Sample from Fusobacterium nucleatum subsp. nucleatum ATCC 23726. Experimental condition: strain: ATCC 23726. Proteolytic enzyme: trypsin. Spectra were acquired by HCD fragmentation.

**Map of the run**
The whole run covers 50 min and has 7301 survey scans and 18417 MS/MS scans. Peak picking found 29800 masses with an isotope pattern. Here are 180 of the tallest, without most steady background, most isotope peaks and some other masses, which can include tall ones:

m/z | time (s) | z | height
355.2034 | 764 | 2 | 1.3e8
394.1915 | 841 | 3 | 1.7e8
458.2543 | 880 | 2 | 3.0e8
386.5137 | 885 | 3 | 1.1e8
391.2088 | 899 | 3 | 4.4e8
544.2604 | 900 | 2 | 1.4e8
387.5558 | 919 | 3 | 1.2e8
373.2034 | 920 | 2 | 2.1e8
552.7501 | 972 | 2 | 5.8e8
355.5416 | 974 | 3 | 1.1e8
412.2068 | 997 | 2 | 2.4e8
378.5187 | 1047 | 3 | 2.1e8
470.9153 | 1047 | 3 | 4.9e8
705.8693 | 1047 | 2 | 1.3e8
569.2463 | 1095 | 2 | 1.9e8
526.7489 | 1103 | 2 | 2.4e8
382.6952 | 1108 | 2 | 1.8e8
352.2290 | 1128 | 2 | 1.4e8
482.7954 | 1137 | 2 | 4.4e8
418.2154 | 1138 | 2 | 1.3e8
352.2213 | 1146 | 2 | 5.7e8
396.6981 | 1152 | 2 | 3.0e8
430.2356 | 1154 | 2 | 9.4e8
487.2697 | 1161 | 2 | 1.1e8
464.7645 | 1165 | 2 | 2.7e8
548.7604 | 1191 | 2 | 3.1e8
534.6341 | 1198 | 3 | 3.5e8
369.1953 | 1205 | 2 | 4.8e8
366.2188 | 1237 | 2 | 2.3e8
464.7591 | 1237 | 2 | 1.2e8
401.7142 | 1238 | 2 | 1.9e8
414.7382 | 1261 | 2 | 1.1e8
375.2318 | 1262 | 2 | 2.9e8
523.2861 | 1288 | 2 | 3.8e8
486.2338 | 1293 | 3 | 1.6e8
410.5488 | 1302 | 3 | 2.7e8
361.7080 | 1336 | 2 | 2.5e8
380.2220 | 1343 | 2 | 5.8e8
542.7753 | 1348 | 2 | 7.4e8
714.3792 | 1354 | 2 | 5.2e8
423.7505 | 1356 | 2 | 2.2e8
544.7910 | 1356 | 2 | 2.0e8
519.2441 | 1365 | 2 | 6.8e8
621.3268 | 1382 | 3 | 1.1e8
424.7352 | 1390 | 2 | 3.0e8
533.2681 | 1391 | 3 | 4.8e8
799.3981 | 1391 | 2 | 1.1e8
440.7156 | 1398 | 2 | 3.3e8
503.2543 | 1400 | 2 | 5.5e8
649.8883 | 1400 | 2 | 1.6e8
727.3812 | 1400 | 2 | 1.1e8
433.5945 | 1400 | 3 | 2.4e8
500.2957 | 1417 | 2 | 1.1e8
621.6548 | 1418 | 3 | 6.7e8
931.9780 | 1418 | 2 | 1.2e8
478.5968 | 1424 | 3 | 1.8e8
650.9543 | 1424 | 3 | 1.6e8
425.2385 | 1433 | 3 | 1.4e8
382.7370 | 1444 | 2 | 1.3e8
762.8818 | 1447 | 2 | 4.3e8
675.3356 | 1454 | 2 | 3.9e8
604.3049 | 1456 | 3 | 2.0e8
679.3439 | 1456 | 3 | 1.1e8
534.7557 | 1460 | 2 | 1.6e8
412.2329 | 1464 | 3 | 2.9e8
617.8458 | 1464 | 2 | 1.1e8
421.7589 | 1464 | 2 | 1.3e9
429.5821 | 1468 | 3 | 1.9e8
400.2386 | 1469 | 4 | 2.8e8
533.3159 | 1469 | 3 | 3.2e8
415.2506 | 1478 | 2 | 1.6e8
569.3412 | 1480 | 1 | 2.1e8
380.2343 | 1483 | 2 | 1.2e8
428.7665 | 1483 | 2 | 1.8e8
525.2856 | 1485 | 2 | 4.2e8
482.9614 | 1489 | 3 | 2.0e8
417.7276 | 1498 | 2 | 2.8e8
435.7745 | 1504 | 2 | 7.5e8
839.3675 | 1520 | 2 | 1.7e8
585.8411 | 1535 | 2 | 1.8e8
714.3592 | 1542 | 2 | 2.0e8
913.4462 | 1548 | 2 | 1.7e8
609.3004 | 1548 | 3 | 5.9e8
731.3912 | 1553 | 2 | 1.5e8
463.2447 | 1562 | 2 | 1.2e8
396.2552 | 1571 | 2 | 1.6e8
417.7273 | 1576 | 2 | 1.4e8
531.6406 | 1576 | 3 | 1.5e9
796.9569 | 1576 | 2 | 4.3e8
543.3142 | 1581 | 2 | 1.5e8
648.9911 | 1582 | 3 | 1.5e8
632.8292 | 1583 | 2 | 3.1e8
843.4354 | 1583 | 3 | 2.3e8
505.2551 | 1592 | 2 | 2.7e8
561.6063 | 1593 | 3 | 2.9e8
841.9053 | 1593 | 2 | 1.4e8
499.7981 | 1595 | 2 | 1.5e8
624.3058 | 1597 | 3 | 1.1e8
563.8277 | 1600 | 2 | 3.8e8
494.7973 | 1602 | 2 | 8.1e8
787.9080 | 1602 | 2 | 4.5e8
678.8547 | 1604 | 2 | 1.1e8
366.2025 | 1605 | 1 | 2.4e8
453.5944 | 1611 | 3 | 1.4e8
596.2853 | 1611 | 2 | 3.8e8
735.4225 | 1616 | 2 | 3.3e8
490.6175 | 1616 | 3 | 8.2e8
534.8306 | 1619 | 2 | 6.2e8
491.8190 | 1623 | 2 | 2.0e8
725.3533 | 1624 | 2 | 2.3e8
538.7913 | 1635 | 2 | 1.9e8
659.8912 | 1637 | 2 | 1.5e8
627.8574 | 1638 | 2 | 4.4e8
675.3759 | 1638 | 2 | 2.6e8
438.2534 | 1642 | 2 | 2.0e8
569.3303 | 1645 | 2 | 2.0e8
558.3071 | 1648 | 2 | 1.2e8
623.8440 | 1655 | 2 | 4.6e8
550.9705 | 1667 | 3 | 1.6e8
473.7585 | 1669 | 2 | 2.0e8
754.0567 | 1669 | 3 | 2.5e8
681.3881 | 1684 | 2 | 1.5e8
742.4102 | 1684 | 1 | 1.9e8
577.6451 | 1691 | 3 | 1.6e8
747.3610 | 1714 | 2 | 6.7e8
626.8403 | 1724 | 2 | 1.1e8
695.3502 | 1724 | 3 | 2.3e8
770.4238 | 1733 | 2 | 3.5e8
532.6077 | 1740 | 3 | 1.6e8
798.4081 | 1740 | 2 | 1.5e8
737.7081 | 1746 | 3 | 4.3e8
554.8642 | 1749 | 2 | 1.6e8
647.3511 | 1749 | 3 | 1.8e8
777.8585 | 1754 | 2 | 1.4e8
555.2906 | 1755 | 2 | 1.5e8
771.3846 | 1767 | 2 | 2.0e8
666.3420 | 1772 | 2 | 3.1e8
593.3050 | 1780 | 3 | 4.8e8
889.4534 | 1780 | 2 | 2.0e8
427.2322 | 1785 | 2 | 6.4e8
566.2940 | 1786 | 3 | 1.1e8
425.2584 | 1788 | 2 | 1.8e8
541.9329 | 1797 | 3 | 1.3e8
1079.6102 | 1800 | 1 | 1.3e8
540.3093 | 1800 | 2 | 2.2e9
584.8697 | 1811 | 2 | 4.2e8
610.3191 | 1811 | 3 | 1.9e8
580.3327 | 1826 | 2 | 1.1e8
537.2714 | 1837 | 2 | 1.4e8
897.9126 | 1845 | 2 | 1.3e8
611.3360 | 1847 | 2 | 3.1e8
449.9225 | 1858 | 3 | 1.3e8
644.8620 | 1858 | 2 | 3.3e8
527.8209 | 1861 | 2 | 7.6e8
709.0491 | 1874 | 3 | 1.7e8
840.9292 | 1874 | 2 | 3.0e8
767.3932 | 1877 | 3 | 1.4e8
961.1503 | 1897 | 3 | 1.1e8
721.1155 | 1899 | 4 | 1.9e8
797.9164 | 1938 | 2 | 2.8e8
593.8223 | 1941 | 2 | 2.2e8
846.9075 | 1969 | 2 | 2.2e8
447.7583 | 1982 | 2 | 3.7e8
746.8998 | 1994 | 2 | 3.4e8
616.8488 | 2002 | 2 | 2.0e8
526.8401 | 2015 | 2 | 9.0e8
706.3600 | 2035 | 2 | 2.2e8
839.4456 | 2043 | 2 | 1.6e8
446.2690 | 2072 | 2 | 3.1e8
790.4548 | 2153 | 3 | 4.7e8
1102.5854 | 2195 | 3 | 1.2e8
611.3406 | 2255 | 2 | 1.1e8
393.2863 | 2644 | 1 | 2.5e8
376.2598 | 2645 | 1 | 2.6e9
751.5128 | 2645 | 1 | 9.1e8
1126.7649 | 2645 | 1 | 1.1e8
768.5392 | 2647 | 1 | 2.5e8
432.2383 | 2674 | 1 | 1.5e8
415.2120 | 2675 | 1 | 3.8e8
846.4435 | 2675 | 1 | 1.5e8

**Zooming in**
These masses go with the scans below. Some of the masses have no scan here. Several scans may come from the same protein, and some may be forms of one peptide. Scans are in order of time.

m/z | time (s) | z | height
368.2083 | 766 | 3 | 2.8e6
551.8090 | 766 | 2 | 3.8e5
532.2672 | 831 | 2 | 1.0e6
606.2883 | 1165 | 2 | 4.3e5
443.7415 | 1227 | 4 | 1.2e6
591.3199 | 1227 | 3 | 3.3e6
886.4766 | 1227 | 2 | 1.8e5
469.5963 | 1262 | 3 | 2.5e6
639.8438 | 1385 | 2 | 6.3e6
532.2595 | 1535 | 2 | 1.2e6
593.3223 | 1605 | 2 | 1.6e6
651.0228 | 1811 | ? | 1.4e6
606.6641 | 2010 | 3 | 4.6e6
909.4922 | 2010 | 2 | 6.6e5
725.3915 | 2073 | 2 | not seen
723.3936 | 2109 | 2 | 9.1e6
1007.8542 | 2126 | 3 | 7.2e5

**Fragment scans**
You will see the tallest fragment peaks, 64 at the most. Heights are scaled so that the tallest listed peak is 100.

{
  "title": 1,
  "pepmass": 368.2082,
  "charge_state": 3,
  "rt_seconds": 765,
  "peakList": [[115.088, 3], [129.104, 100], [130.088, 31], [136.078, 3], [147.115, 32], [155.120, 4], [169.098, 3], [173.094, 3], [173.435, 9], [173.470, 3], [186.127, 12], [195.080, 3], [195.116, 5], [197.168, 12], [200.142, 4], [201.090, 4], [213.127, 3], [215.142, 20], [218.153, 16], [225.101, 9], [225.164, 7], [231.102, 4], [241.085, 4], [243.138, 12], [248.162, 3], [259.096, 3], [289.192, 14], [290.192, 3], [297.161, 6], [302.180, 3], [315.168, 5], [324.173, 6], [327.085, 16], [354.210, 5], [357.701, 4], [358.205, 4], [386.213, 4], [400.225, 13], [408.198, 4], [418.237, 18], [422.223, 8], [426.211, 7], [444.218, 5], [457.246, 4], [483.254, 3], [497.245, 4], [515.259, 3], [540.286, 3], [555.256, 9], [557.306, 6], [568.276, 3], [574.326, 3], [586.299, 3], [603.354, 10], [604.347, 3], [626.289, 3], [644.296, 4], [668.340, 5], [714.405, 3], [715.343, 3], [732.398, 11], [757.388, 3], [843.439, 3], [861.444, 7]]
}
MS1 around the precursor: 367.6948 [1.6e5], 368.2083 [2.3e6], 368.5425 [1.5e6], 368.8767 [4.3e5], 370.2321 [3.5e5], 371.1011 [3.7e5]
Peak identities: 129.104 y1-H2O; 147.115 y1; 130.088 y1-NH3; 418.237 y4; 218.153 y2; 289.192 y3; 400.225 y4-H2O; 732.398 y7; 603.354 y6; 422.223 y8-H2O++; 225.164 b2-NH3; 861.444 y8; 297.161 internal EGK-H2O; 557.306 b5; 315.168 internal EGK; 444.218 internal EEGK; 354.210 b3-NH3; 200.142 y2-H2O; 357.701 y7-H2O++; 483.254 b4-NH3; 843.439 y8-H2O; 302.180 y6++
Proposed sequence: KLEEGKEAAK (90%) / KIEEGKEAAK (10%)

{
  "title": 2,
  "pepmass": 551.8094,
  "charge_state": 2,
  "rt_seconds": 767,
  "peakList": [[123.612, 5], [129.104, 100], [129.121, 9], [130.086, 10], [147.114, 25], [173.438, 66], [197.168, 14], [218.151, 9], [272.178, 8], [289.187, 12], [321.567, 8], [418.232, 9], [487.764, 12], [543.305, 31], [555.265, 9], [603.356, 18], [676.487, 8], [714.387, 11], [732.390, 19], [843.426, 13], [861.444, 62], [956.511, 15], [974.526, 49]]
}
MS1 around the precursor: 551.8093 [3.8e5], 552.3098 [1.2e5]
Same neutral mass as scan 1, in a different charge state and at about the same time. The peaks in common include that scan's y1, y2, y3, y4, y6, y7 and y8.
Peak identities: 129.104 y1-H2O; 861.444 y8; 974.526 y9; 543.305 precursor-NH3++; 147.114 y1; 732.390 y7; 603.356 y6; 956.511 b9; 843.426 y8-H2O; 289.187 y3; 487.764 y9++; 714.387 y7-H2O; 130.086 y1-NH3; 418.232 y4; 218.151 y2
Proposed sequence: KLEEGKEAAK (90%) / KIEEGKEAAK (10%)

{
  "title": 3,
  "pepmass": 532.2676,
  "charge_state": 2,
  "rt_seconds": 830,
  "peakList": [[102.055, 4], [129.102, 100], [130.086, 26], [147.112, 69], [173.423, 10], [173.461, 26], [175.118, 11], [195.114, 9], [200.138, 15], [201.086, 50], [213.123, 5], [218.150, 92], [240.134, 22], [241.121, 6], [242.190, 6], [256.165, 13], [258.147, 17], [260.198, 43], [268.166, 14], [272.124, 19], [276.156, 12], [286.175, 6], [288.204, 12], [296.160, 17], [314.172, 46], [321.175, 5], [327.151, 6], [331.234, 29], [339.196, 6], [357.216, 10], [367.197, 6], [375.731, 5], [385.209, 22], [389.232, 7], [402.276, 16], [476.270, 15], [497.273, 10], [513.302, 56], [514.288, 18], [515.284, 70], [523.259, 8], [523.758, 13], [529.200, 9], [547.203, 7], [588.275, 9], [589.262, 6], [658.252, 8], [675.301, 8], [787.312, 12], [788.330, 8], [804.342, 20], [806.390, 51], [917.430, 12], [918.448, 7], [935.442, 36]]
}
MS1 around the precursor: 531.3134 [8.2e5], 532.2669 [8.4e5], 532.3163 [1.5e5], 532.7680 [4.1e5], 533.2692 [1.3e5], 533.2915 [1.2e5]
Peak identities: 129.102 y1-H2O; 147.112 y1; 806.390 y7; 260.198 y2; 935.442 y8; 130.086 y1-NH3; 240.134 b2-H2O; 804.342 b7; 258.147 b2; 476.270 y4; 523.758 precursor-NH3++; 917.430 b8; 787.312 b7-NH3; 675.301 b6; 523.259 precursor-H2O++; 389.232 y3; 241.121 b2-NH3; 102.055 imm(E)
Proposed sequence: KESQDSEIK (99%)

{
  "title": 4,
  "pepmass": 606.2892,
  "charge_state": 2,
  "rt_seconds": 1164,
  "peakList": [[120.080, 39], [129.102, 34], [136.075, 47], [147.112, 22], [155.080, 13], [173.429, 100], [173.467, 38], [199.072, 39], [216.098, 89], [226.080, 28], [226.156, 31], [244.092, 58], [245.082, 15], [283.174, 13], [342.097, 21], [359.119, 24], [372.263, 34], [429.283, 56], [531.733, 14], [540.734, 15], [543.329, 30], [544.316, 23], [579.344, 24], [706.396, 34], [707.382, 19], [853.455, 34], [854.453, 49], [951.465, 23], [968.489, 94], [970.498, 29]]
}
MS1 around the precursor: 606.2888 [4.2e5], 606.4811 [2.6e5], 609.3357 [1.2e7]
Peak identities: 968.489 y8; 216.098 a2; 244.092 b2; 429.283 y4; 136.075 imm(Y); 120.080 imm(F); 129.102 y1-H2O; 372.263 y3; 853.455 y7; 706.396 y6; 226.156 internal PK; 543.329 y5; 226.080 b2-H2O; 359.119 b3; 951.465 y8-NH3; 147.112 y1; 342.097 b3-NH3; 283.174 internal GPK; 155.080 internal GP
Proposed sequence: NEDFYNGPKK (99%)

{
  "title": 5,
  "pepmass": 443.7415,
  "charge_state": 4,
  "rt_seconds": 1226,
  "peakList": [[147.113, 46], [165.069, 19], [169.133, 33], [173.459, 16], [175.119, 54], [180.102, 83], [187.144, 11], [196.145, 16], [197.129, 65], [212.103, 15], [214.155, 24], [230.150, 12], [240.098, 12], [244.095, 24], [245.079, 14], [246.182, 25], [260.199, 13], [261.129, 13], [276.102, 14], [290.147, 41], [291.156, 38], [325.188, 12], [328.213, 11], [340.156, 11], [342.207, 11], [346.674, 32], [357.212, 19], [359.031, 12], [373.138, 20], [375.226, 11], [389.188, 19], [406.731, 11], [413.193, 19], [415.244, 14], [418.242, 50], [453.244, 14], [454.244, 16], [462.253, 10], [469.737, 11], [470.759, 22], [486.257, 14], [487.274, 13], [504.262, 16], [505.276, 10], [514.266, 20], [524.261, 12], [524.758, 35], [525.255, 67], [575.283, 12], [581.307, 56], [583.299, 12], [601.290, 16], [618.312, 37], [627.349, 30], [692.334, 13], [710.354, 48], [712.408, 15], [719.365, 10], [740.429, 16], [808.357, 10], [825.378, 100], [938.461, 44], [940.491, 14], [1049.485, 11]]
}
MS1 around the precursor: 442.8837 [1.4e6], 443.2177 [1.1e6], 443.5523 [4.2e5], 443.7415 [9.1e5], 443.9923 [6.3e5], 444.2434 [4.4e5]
Peak identities: 147.113 y1; 618.312 y5; 246.182 y2; 470.759 b8++; 357.212 y3-H2O; 504.262 y4; 601.290 y5-NH3; 486.257 y4-H2O; 230.150 b2; 406.731 b7++; 375.226 y3; 342.207 b6++; 719.365 y6; 462.253 b8-NH3++
Proposed sequence: TKKEPVEQLTNEEVK (99%)
Likely also present: LM(+15.99)QIDEYKDR (3+), giving 175.119 y1; 261.129 b2; 290.147 y2; 389.188 b3; 418.242 y3; 581.307 y4; 825.378 y6; 938.461 y7

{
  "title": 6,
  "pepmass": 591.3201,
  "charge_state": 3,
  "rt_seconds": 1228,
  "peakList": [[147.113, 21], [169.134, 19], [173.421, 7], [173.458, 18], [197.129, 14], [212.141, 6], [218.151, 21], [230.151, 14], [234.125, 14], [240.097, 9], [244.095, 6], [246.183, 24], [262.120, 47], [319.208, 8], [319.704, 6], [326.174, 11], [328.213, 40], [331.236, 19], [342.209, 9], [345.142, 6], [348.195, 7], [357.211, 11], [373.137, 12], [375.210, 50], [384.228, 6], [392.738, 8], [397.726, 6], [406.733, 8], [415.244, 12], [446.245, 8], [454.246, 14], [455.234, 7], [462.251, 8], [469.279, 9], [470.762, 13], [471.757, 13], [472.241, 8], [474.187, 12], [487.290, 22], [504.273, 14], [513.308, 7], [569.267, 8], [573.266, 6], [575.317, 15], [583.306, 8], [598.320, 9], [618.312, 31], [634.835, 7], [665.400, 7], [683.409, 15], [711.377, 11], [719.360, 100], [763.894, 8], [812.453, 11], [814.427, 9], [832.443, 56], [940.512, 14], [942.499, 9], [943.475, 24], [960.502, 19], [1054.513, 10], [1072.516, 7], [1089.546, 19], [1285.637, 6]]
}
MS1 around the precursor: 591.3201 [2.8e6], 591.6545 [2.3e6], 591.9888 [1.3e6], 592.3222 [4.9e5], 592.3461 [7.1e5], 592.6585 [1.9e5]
The same neutral mass as scan 5, in a different charge state and at about the same time. Shared peaks include scan 5's b6++, b7++, b8++, y1, y2, y4, y5 and y6.
Peak identities: 719.360 y6; 832.443 y7; 618.312 y5; 943.475 y8-NH3; 246.183 y2; 487.290 b4; 147.113 y1; 1089.546 y9; 960.502 y8; 169.134 internal PV-CO; 683.409 b6; 230.151 b2; 504.273 y4; 197.129 internal PV; 940.512 b8; 470.762 b8++; 474.187 internal TNEE; 373.137 internal NEE; 812.453 b7; 326.174 internal EPV; 357.211 y3-H2O; 814.427 y7-H2O; 342.209 b6++; 942.499 y8-H2O; 469.279 b4-H2O; 763.894 b13++; 406.733 b7++; 462.251 b8-NH3++; 472.241 y8-NH3++; 665.400 b6-H2O; 1072.516 y9-NH3; 345.142 internal TNE; 212.141 b2-H2O; 244.095 internal NE; 397.726 b7-H2O++
Proposed sequence: TKKEPVEQLTNEEVK (99%)

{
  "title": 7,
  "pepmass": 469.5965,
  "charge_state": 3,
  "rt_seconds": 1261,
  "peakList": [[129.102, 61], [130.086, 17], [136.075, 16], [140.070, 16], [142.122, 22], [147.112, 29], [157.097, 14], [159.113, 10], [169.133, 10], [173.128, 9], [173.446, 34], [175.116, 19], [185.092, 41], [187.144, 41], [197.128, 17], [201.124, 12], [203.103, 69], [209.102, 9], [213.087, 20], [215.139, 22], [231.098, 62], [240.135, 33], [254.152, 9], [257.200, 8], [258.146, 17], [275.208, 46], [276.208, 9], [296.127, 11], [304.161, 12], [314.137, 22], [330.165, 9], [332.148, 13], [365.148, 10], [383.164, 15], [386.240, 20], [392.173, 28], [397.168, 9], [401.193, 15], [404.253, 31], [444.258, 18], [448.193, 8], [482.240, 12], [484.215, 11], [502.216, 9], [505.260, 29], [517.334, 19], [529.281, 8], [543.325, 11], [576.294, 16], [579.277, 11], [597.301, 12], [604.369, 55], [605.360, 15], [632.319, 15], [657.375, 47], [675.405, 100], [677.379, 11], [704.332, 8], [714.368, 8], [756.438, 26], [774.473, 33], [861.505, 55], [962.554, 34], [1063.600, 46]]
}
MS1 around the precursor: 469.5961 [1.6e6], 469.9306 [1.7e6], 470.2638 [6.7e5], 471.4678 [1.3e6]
Peak identities: 675.405 y6; 129.102 y1-H2O; 861.505 y8; 604.369 y5; 275.208 y2; 1063.600 y10; 187.144 a2; 962.554 y9; 774.473 y7; 240.135 internal SVA-H2O; 404.253 y3; 147.112 y1; 314.137 internal TET-H2O; 215.139 b2; 386.240 y3-H2O; 517.334 y4; 197.128 b2-H2O; 130.086 y1-NH3; 258.146 internal SVA; 332.148 internal TET; 330.165 internal SIE; 257.200 y2-H2O; 714.368 b7-H2O
Proposed sequence: ITETTSVASIEKK (99%)

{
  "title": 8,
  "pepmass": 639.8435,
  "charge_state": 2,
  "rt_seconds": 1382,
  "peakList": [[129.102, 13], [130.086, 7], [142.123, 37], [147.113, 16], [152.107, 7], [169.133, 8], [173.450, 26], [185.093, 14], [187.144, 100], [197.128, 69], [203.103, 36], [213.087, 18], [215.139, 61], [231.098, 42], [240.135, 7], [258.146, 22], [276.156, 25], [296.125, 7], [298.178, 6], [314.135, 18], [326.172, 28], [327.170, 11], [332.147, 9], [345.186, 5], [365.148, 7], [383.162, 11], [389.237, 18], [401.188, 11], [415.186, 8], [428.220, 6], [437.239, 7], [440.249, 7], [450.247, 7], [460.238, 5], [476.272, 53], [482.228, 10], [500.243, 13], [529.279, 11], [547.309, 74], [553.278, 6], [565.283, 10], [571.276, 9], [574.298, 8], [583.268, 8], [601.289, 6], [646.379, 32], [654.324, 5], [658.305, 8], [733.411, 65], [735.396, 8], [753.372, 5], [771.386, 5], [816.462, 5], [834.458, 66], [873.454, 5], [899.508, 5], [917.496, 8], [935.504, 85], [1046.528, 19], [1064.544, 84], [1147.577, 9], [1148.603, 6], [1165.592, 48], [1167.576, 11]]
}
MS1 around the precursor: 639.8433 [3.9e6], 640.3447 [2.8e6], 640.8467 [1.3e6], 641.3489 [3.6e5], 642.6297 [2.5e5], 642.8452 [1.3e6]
Against scan 7, this peptide measures about 128.10 Da lighter. Shared peaks include scan 7's b2 and y1. Moved by the same mass: that scan's y3 to 276.156 (y2 here), y4 to 389.237 (y3 here), y5 to 476.272 (y4 here), y6 to 547.309 (y5 here), y7 to 646.379 (y6 here).
Peak identities: 187.144 a2; 935.504 y9; 1064.544 y10; 547.309 y5; 197.128 b2-H2O; 834.458 y8; 733.411 y7; 215.139 b2; 476.272 y4; 1165.592 y11; 231.098 internal TE; 203.103 internal TT; 646.379 y6; 326.172 b3-H2O; 276.156 y2; 258.146 y2-H2O; 1046.528 y10-H2O; 389.237 y3; 314.135 internal TET-H2O; 213.087 internal TE-H2O; 147.113 y1; 185.093 internal TT-H2O; 129.102 y1-H2O; 332.147 internal TET; 1147.577 y11-H2O; 574.298 y11-H2O++; 917.496 y9-H2O; 130.086 y1-NH3
Proposed sequence: ITETTSVASIEK (99%)

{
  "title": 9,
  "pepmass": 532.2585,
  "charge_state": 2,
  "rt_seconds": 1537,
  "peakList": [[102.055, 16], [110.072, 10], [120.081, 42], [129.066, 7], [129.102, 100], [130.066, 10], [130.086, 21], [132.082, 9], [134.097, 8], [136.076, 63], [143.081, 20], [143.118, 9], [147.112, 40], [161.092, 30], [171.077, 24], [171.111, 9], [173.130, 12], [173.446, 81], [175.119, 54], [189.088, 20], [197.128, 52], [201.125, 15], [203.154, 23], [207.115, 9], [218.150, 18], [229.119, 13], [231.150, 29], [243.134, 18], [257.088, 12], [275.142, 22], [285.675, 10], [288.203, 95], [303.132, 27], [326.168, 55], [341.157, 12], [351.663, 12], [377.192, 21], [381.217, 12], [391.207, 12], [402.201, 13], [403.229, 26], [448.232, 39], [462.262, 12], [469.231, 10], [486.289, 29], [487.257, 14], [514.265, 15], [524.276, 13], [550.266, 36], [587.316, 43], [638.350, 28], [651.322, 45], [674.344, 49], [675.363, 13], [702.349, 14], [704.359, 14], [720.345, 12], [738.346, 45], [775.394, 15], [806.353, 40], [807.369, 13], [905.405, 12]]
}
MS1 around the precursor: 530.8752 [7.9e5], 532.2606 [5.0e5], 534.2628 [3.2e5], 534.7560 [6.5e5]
Peak identities: 288.203 y2; 326.168 b3; 175.119 y1; 197.128 a2; 674.344 y6-CH4SO; 738.346 y6; 651.322 y5; 587.316 y5-CH4SO; 550.266 y4; 403.229 y3; 775.394 y7-CH4SO; 720.345 y6-H2O; 207.115 b2-H2O
Proposed sequence: (-17.03)-QITSTM(+15.99)DIR (99%)

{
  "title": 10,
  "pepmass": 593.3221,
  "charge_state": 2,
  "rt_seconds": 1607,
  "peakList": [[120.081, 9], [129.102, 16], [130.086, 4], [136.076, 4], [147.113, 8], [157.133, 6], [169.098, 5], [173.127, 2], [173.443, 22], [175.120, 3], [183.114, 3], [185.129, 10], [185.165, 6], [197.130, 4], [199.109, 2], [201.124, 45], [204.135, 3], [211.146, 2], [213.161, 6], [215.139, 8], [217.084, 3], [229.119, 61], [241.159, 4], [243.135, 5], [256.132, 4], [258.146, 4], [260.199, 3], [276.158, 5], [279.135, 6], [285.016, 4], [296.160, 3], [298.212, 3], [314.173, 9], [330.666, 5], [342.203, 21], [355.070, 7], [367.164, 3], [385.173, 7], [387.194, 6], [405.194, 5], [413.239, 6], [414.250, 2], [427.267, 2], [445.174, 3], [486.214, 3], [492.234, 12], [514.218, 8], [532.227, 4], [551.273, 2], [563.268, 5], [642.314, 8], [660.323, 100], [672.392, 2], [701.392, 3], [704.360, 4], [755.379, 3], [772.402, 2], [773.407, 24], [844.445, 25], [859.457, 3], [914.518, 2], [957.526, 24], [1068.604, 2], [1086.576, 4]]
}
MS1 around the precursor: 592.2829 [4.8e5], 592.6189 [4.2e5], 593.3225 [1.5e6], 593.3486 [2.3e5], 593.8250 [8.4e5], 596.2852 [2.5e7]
Peak identities: 660.323 y6; 229.119 b2; 201.124 a2; 844.445 y8; 957.526 y9; 773.407 y7; 342.203 b3; 129.102 y1-H2O; 492.234 y4; 185.129 internal LA; 314.173 internal ELA; 514.218 internal PASEE; 147.113 y1; 642.314 y6-H2O; 215.139 internal EL-CO; 385.173 internal PASE; 413.239 b4; 157.133 internal LA-CO; 387.194 y3-H2O; 330.666 y6++; 563.268 y5; 276.158 y2; 243.135 internal EL; 169.098 internal PA; 405.194 y3; 130.086 y1-NH3; 1086.576 y10; 256.132 internal PAS; 258.146 y2-H2O; 217.084 internal SE; 296.160 internal ELA-H2O; 298.212 internal LAL; 211.146 internal LP
Proposed sequence: VELALPASEEK (99%)

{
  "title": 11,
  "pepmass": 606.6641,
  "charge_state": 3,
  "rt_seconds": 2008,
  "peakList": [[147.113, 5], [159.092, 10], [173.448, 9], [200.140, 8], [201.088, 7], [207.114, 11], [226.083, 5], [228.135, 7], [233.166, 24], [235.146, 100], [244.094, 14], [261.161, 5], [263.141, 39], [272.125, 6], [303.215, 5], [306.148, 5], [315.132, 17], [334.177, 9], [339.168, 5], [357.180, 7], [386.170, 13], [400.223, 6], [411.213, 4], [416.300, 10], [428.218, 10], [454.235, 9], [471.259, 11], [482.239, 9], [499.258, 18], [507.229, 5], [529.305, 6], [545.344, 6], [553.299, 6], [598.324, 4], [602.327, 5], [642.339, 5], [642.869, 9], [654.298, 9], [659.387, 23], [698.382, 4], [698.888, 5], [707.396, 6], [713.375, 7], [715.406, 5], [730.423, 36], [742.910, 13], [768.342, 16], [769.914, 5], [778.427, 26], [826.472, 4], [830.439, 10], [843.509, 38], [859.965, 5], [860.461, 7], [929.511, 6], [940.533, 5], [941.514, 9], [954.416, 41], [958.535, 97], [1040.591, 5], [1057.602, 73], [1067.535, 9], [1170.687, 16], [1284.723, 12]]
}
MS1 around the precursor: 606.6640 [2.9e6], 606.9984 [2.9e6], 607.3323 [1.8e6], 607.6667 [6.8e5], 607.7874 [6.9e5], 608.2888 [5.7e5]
Peak identities: 235.146 a2; 958.535 y8; 1057.602 y9; 263.141 b2; 843.509 y7; 730.423 y6; 778.427 y14++; 659.387 y5; 315.132 internal AEN; 1170.687 y10; 244.094 internal EN; 742.910 y13++; 386.170 internal AAEN; 1284.723 y11; 471.259 y8-NH3++; 416.300 y3; 428.218 internal AENL; 941.514 y8-NH3; 334.177 b3; 642.869 y11++; 200.140 y3-NH3++; 357.180 internal ENL; 860.461 b8; 201.088 internal AE; 228.135 internal NL; 545.344 y4; 272.125 internal AAE; 707.396 y12++; 529.305 y9++; 339.168 internal ENL-H2O; 303.215 y2; 306.148 internal YAA; 940.533 y8-H2O; 859.965 y15++; 147.113 y1; 769.914 y14-NH3++; 698.888 y12-H2O++ isotope; 226.083 internal EN-H2O; 698.382 y12-H2O++
Proposed sequence: VYAAENLVDLANELRK (99%)

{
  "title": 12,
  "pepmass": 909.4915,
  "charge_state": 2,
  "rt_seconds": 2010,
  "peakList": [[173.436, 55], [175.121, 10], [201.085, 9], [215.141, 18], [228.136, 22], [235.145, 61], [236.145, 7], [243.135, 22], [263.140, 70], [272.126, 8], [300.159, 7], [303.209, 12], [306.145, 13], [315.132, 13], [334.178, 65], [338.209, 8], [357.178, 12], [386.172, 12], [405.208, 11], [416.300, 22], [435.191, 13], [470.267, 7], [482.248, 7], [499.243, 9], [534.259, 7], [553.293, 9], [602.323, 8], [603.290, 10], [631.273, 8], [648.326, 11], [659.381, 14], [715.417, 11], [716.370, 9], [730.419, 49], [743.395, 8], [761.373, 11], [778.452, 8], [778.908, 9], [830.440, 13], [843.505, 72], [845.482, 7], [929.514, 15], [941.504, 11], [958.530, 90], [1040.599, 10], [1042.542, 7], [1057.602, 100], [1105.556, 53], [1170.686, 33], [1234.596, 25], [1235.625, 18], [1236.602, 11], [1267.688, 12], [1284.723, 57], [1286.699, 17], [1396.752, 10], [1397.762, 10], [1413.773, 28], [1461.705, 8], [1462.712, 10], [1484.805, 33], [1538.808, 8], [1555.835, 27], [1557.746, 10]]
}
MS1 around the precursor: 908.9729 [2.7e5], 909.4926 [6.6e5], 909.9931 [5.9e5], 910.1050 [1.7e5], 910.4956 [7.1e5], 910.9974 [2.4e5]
The same neutral mass as scan 11, at another charge and at about the same time. Shared peaks include that scan's y3, y5, y6, y7, y8, y9, y10 and y11.
Peak identities: 1057.602 y9; 958.530 y8; 843.505 y7; 263.140 b2; 334.178 b3; 235.145 a2; 1284.723 y11; 730.419 y6; 1170.686 y10; 1484.805 y13; 1413.773 y12; 1555.835 y14; 416.300 y3; 243.135 internal EL; 228.136 internal NL; 215.141 internal EL-CO; 659.381 y5; 306.145 internal YAA; 315.132 internal AEN; 357.178 internal ENL; 303.209 y2; 1267.688 y11-NH3; 941.504 y8-NH3; 761.373 b7; 405.208 b4; 1397.762 y12-NH3 isotope; 1396.752 y12-NH3; 201.085 internal AE; 1538.808 y14-NH3; 272.126 internal AAE; 631.273 b6-NH3; 534.259 b5; 236.145 a2 isotope
Proposed sequence: VYAAENLVDLANELRK (99%)

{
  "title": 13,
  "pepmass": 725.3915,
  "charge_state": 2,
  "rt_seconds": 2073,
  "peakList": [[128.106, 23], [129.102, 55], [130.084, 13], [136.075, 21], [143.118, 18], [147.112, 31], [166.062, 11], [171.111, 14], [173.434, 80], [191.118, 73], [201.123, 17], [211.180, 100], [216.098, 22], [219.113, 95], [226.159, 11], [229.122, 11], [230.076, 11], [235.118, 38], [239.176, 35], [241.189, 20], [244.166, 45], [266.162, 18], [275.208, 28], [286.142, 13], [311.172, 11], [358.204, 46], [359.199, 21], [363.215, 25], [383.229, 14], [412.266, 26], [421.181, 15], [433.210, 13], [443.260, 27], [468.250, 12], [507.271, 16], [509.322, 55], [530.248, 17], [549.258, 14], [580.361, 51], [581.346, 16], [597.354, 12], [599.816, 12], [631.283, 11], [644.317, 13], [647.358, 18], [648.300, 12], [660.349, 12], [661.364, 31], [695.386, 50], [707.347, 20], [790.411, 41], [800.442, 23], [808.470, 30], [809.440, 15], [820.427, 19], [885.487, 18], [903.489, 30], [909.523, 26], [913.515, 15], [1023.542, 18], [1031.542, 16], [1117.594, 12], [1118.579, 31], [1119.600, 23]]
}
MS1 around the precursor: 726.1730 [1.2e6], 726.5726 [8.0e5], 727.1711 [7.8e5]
Peak identities: 219.113 b2; 191.118 a2; 129.102 y1-H2O; 358.204 y3; 244.166 y2; 790.411 y6; 661.364 y5; 1118.579 y9; 147.112 y1; 903.489 y7; 885.487 y7-H2O; 507.271 y8-H2O++; 1031.542 y8; 130.084 y1-NH3; 433.210 internal IEW(+3.99)
Proposed sequence: AFLSQIEW(+3.99)LNPK (90%)

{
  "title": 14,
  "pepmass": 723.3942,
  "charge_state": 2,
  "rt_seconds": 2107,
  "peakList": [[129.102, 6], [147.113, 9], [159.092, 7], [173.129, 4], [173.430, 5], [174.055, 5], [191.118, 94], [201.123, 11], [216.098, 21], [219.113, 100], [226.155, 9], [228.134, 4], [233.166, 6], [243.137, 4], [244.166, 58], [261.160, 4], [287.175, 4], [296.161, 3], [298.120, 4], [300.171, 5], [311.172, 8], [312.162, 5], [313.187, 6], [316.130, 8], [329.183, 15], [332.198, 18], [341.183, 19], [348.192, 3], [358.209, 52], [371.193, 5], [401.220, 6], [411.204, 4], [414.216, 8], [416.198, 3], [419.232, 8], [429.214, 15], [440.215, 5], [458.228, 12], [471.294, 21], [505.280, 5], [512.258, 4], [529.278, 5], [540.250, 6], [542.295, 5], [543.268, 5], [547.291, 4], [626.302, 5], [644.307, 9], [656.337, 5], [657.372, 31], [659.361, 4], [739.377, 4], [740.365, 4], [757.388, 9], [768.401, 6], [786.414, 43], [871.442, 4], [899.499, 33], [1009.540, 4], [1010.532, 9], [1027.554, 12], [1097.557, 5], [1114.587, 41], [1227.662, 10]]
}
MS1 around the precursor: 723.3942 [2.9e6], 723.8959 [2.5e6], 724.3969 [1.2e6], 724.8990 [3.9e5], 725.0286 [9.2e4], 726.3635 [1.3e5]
Compared with scan 13, this peptide measures about 3.99 Da lighter. Recurring here: that scan's b2, y1, y2 and y3. Shifted by that mass: scan 13's y5 to 657.372, y6 to 786.414, y7 to 899.499, y8 to 1027.554, y9 to 1114.587.
Peak identities: 219.113 b2; 191.118 a2; 244.166 y2; 358.209 y3; 786.414 y6; 1114.587 y9; 899.499 y7; 657.372 y5; 471.294 y4; 216.098 internal SQ; 341.183 y3-NH3; 332.198 b3; 429.214 internal IEW; 329.183 internal LSQ; 1027.554 y8; 458.228 internal SQIE; 201.123 internal LS; 1227.662 y10; 226.155 y2-H2O; 147.113 y1; 1010.532 y8-NH3; 311.172 internal LSQ-H2O; 414.216 internal WLN; 419.232 b4; 316.130 internal EW; 159.092 imm(W); 233.166 internal FL-CO; 129.102 y1-H2O; 401.220 b4-H2O; 768.401 y6-H2O; 1097.557 y9-NH3; 371.193 internal QIE; 505.280 y8-H2O++; 300.171 internal WL; 542.295 internal IEWL; 529.278 b5-H2O; 547.291 b5; 411.204 internal IEW-H2O; 173.129 internal LS-CO; 298.120 internal EW-H2O; 261.160 internal FL; 228.134 internal LN; 1009.540 y8-H2O; 348.192 internal FLS
Proposed sequence: AFLSQIEWLNPK (99%)

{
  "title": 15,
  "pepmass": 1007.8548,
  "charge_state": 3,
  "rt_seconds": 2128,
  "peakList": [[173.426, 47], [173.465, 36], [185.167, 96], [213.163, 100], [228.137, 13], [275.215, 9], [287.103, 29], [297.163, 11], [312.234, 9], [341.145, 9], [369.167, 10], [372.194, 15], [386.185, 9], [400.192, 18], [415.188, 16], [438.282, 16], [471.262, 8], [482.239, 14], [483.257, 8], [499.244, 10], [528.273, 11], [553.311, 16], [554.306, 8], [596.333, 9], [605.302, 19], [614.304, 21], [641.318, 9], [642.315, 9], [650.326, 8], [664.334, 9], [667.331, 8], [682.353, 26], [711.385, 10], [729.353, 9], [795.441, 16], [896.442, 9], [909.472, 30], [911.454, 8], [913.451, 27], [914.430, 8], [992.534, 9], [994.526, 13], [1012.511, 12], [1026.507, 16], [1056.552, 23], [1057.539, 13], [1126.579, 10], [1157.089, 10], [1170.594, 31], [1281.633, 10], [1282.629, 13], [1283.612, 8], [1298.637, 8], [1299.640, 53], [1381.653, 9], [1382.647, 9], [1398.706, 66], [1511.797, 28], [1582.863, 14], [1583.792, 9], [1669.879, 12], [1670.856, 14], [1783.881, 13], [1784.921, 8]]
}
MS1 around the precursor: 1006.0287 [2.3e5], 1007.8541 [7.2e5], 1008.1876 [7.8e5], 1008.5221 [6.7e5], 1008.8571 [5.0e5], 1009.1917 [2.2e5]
Peak identities: 213.163 b2; 185.167 a2; 1398.706 y11; 1299.640 y10; 1170.594 y9; 909.472 y7; 1511.797 y12; 682.353 y5; 1056.552 y8; 553.311 y4; 438.282 y3; 795.441 y6; 228.137 internal NI; 1282.629 y10-NH3; 1669.879 y14; 1281.633 y10-H2O; 664.334 y5-H2O; 275.215 y2; 641.318 y10-H2O++; 992.534 b10-H2O; 312.234 b3; 1784.921 y15; 650.326 y10++
Proposed sequence: IVVNGNINGELLN(+0.98)SAIVENFNIEDYKK with an M+1 precursor (45%) / IVVN(+0.98)GNINGELLNSAIVENFNIEDYKK with an M+1 precursor (20%) / IVVNGNIN(+0.98)GELLNSAIVENFNIEDYKK with an M+1 precursor (20%)

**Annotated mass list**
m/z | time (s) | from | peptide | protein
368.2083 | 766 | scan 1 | KLEEGKEAAK | Uncharacterized protein (D5RA57)
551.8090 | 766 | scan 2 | KLEEGKEAAK | Uncharacterized protein (D5RA57)
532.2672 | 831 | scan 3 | KESQDSEIK | Uncharacterized protein (D5RA57)
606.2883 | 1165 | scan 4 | NEDFYNGPKK | Uncharacterized protein (D5RA57)
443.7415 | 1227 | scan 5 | TKKEPVEQLTNEEVK | Uncharacterized protein (D5RA57)
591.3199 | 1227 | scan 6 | TKKEPVEQLTNEEVK | Uncharacterized protein (D5RA57)
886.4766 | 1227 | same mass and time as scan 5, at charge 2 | TKKEPVEQLTNEEVK | Uncharacterized protein (D5RA57)
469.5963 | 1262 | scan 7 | ITETTSVASIEKK | Uncharacterized protein (D5RA57)
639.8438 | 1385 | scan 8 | ITETTSVASIEK | Uncharacterized protein (D5RA57)
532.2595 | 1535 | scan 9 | (-17.03)-QITSTM(+15.99)DIR | Uncharacterized protein (D5RA57)
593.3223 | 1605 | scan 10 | VELALPASEEK | Uncharacterized protein (D5R9W8)
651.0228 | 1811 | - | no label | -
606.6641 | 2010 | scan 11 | VYAAENLVDLANELRK | Uncharacterized protein (D5R9W8)
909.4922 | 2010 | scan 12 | VYAAENLVDLANELRK | Uncharacterized protein (D5R9W8)
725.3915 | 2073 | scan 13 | AFLSQIEW(+3.99)LNPK | Uncharacterized protein (D5R9W8)
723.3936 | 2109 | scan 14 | AFLSQIEWLNPK | Uncharacterized protein (D5R9W8)
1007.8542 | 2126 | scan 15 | IVVNGNINGELLN(+0.98)SAIVENFNIEDYKK with an M+1 precursor (uncertain) | Uncharacterized protein (D5R9W8)

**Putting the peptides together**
- Scans 1, 2, 3, 4, 5, 6, 7, 8 and 9: 7 peptides of Uncharacterized protein (HMPREF0397_0092, D5RA57). These scans cover residues 67-85, 118-130, 150-159, 219-227 and 231-245 of its 261 residues.
- Scans 10, 11, 12, 13, 14 and 15: 4 peptides of Uncharacterized protein (HMPREF0397_0003, D5R9W8). These scans cover residues 151-162, 206-221 and 269-306 of its 329 residues.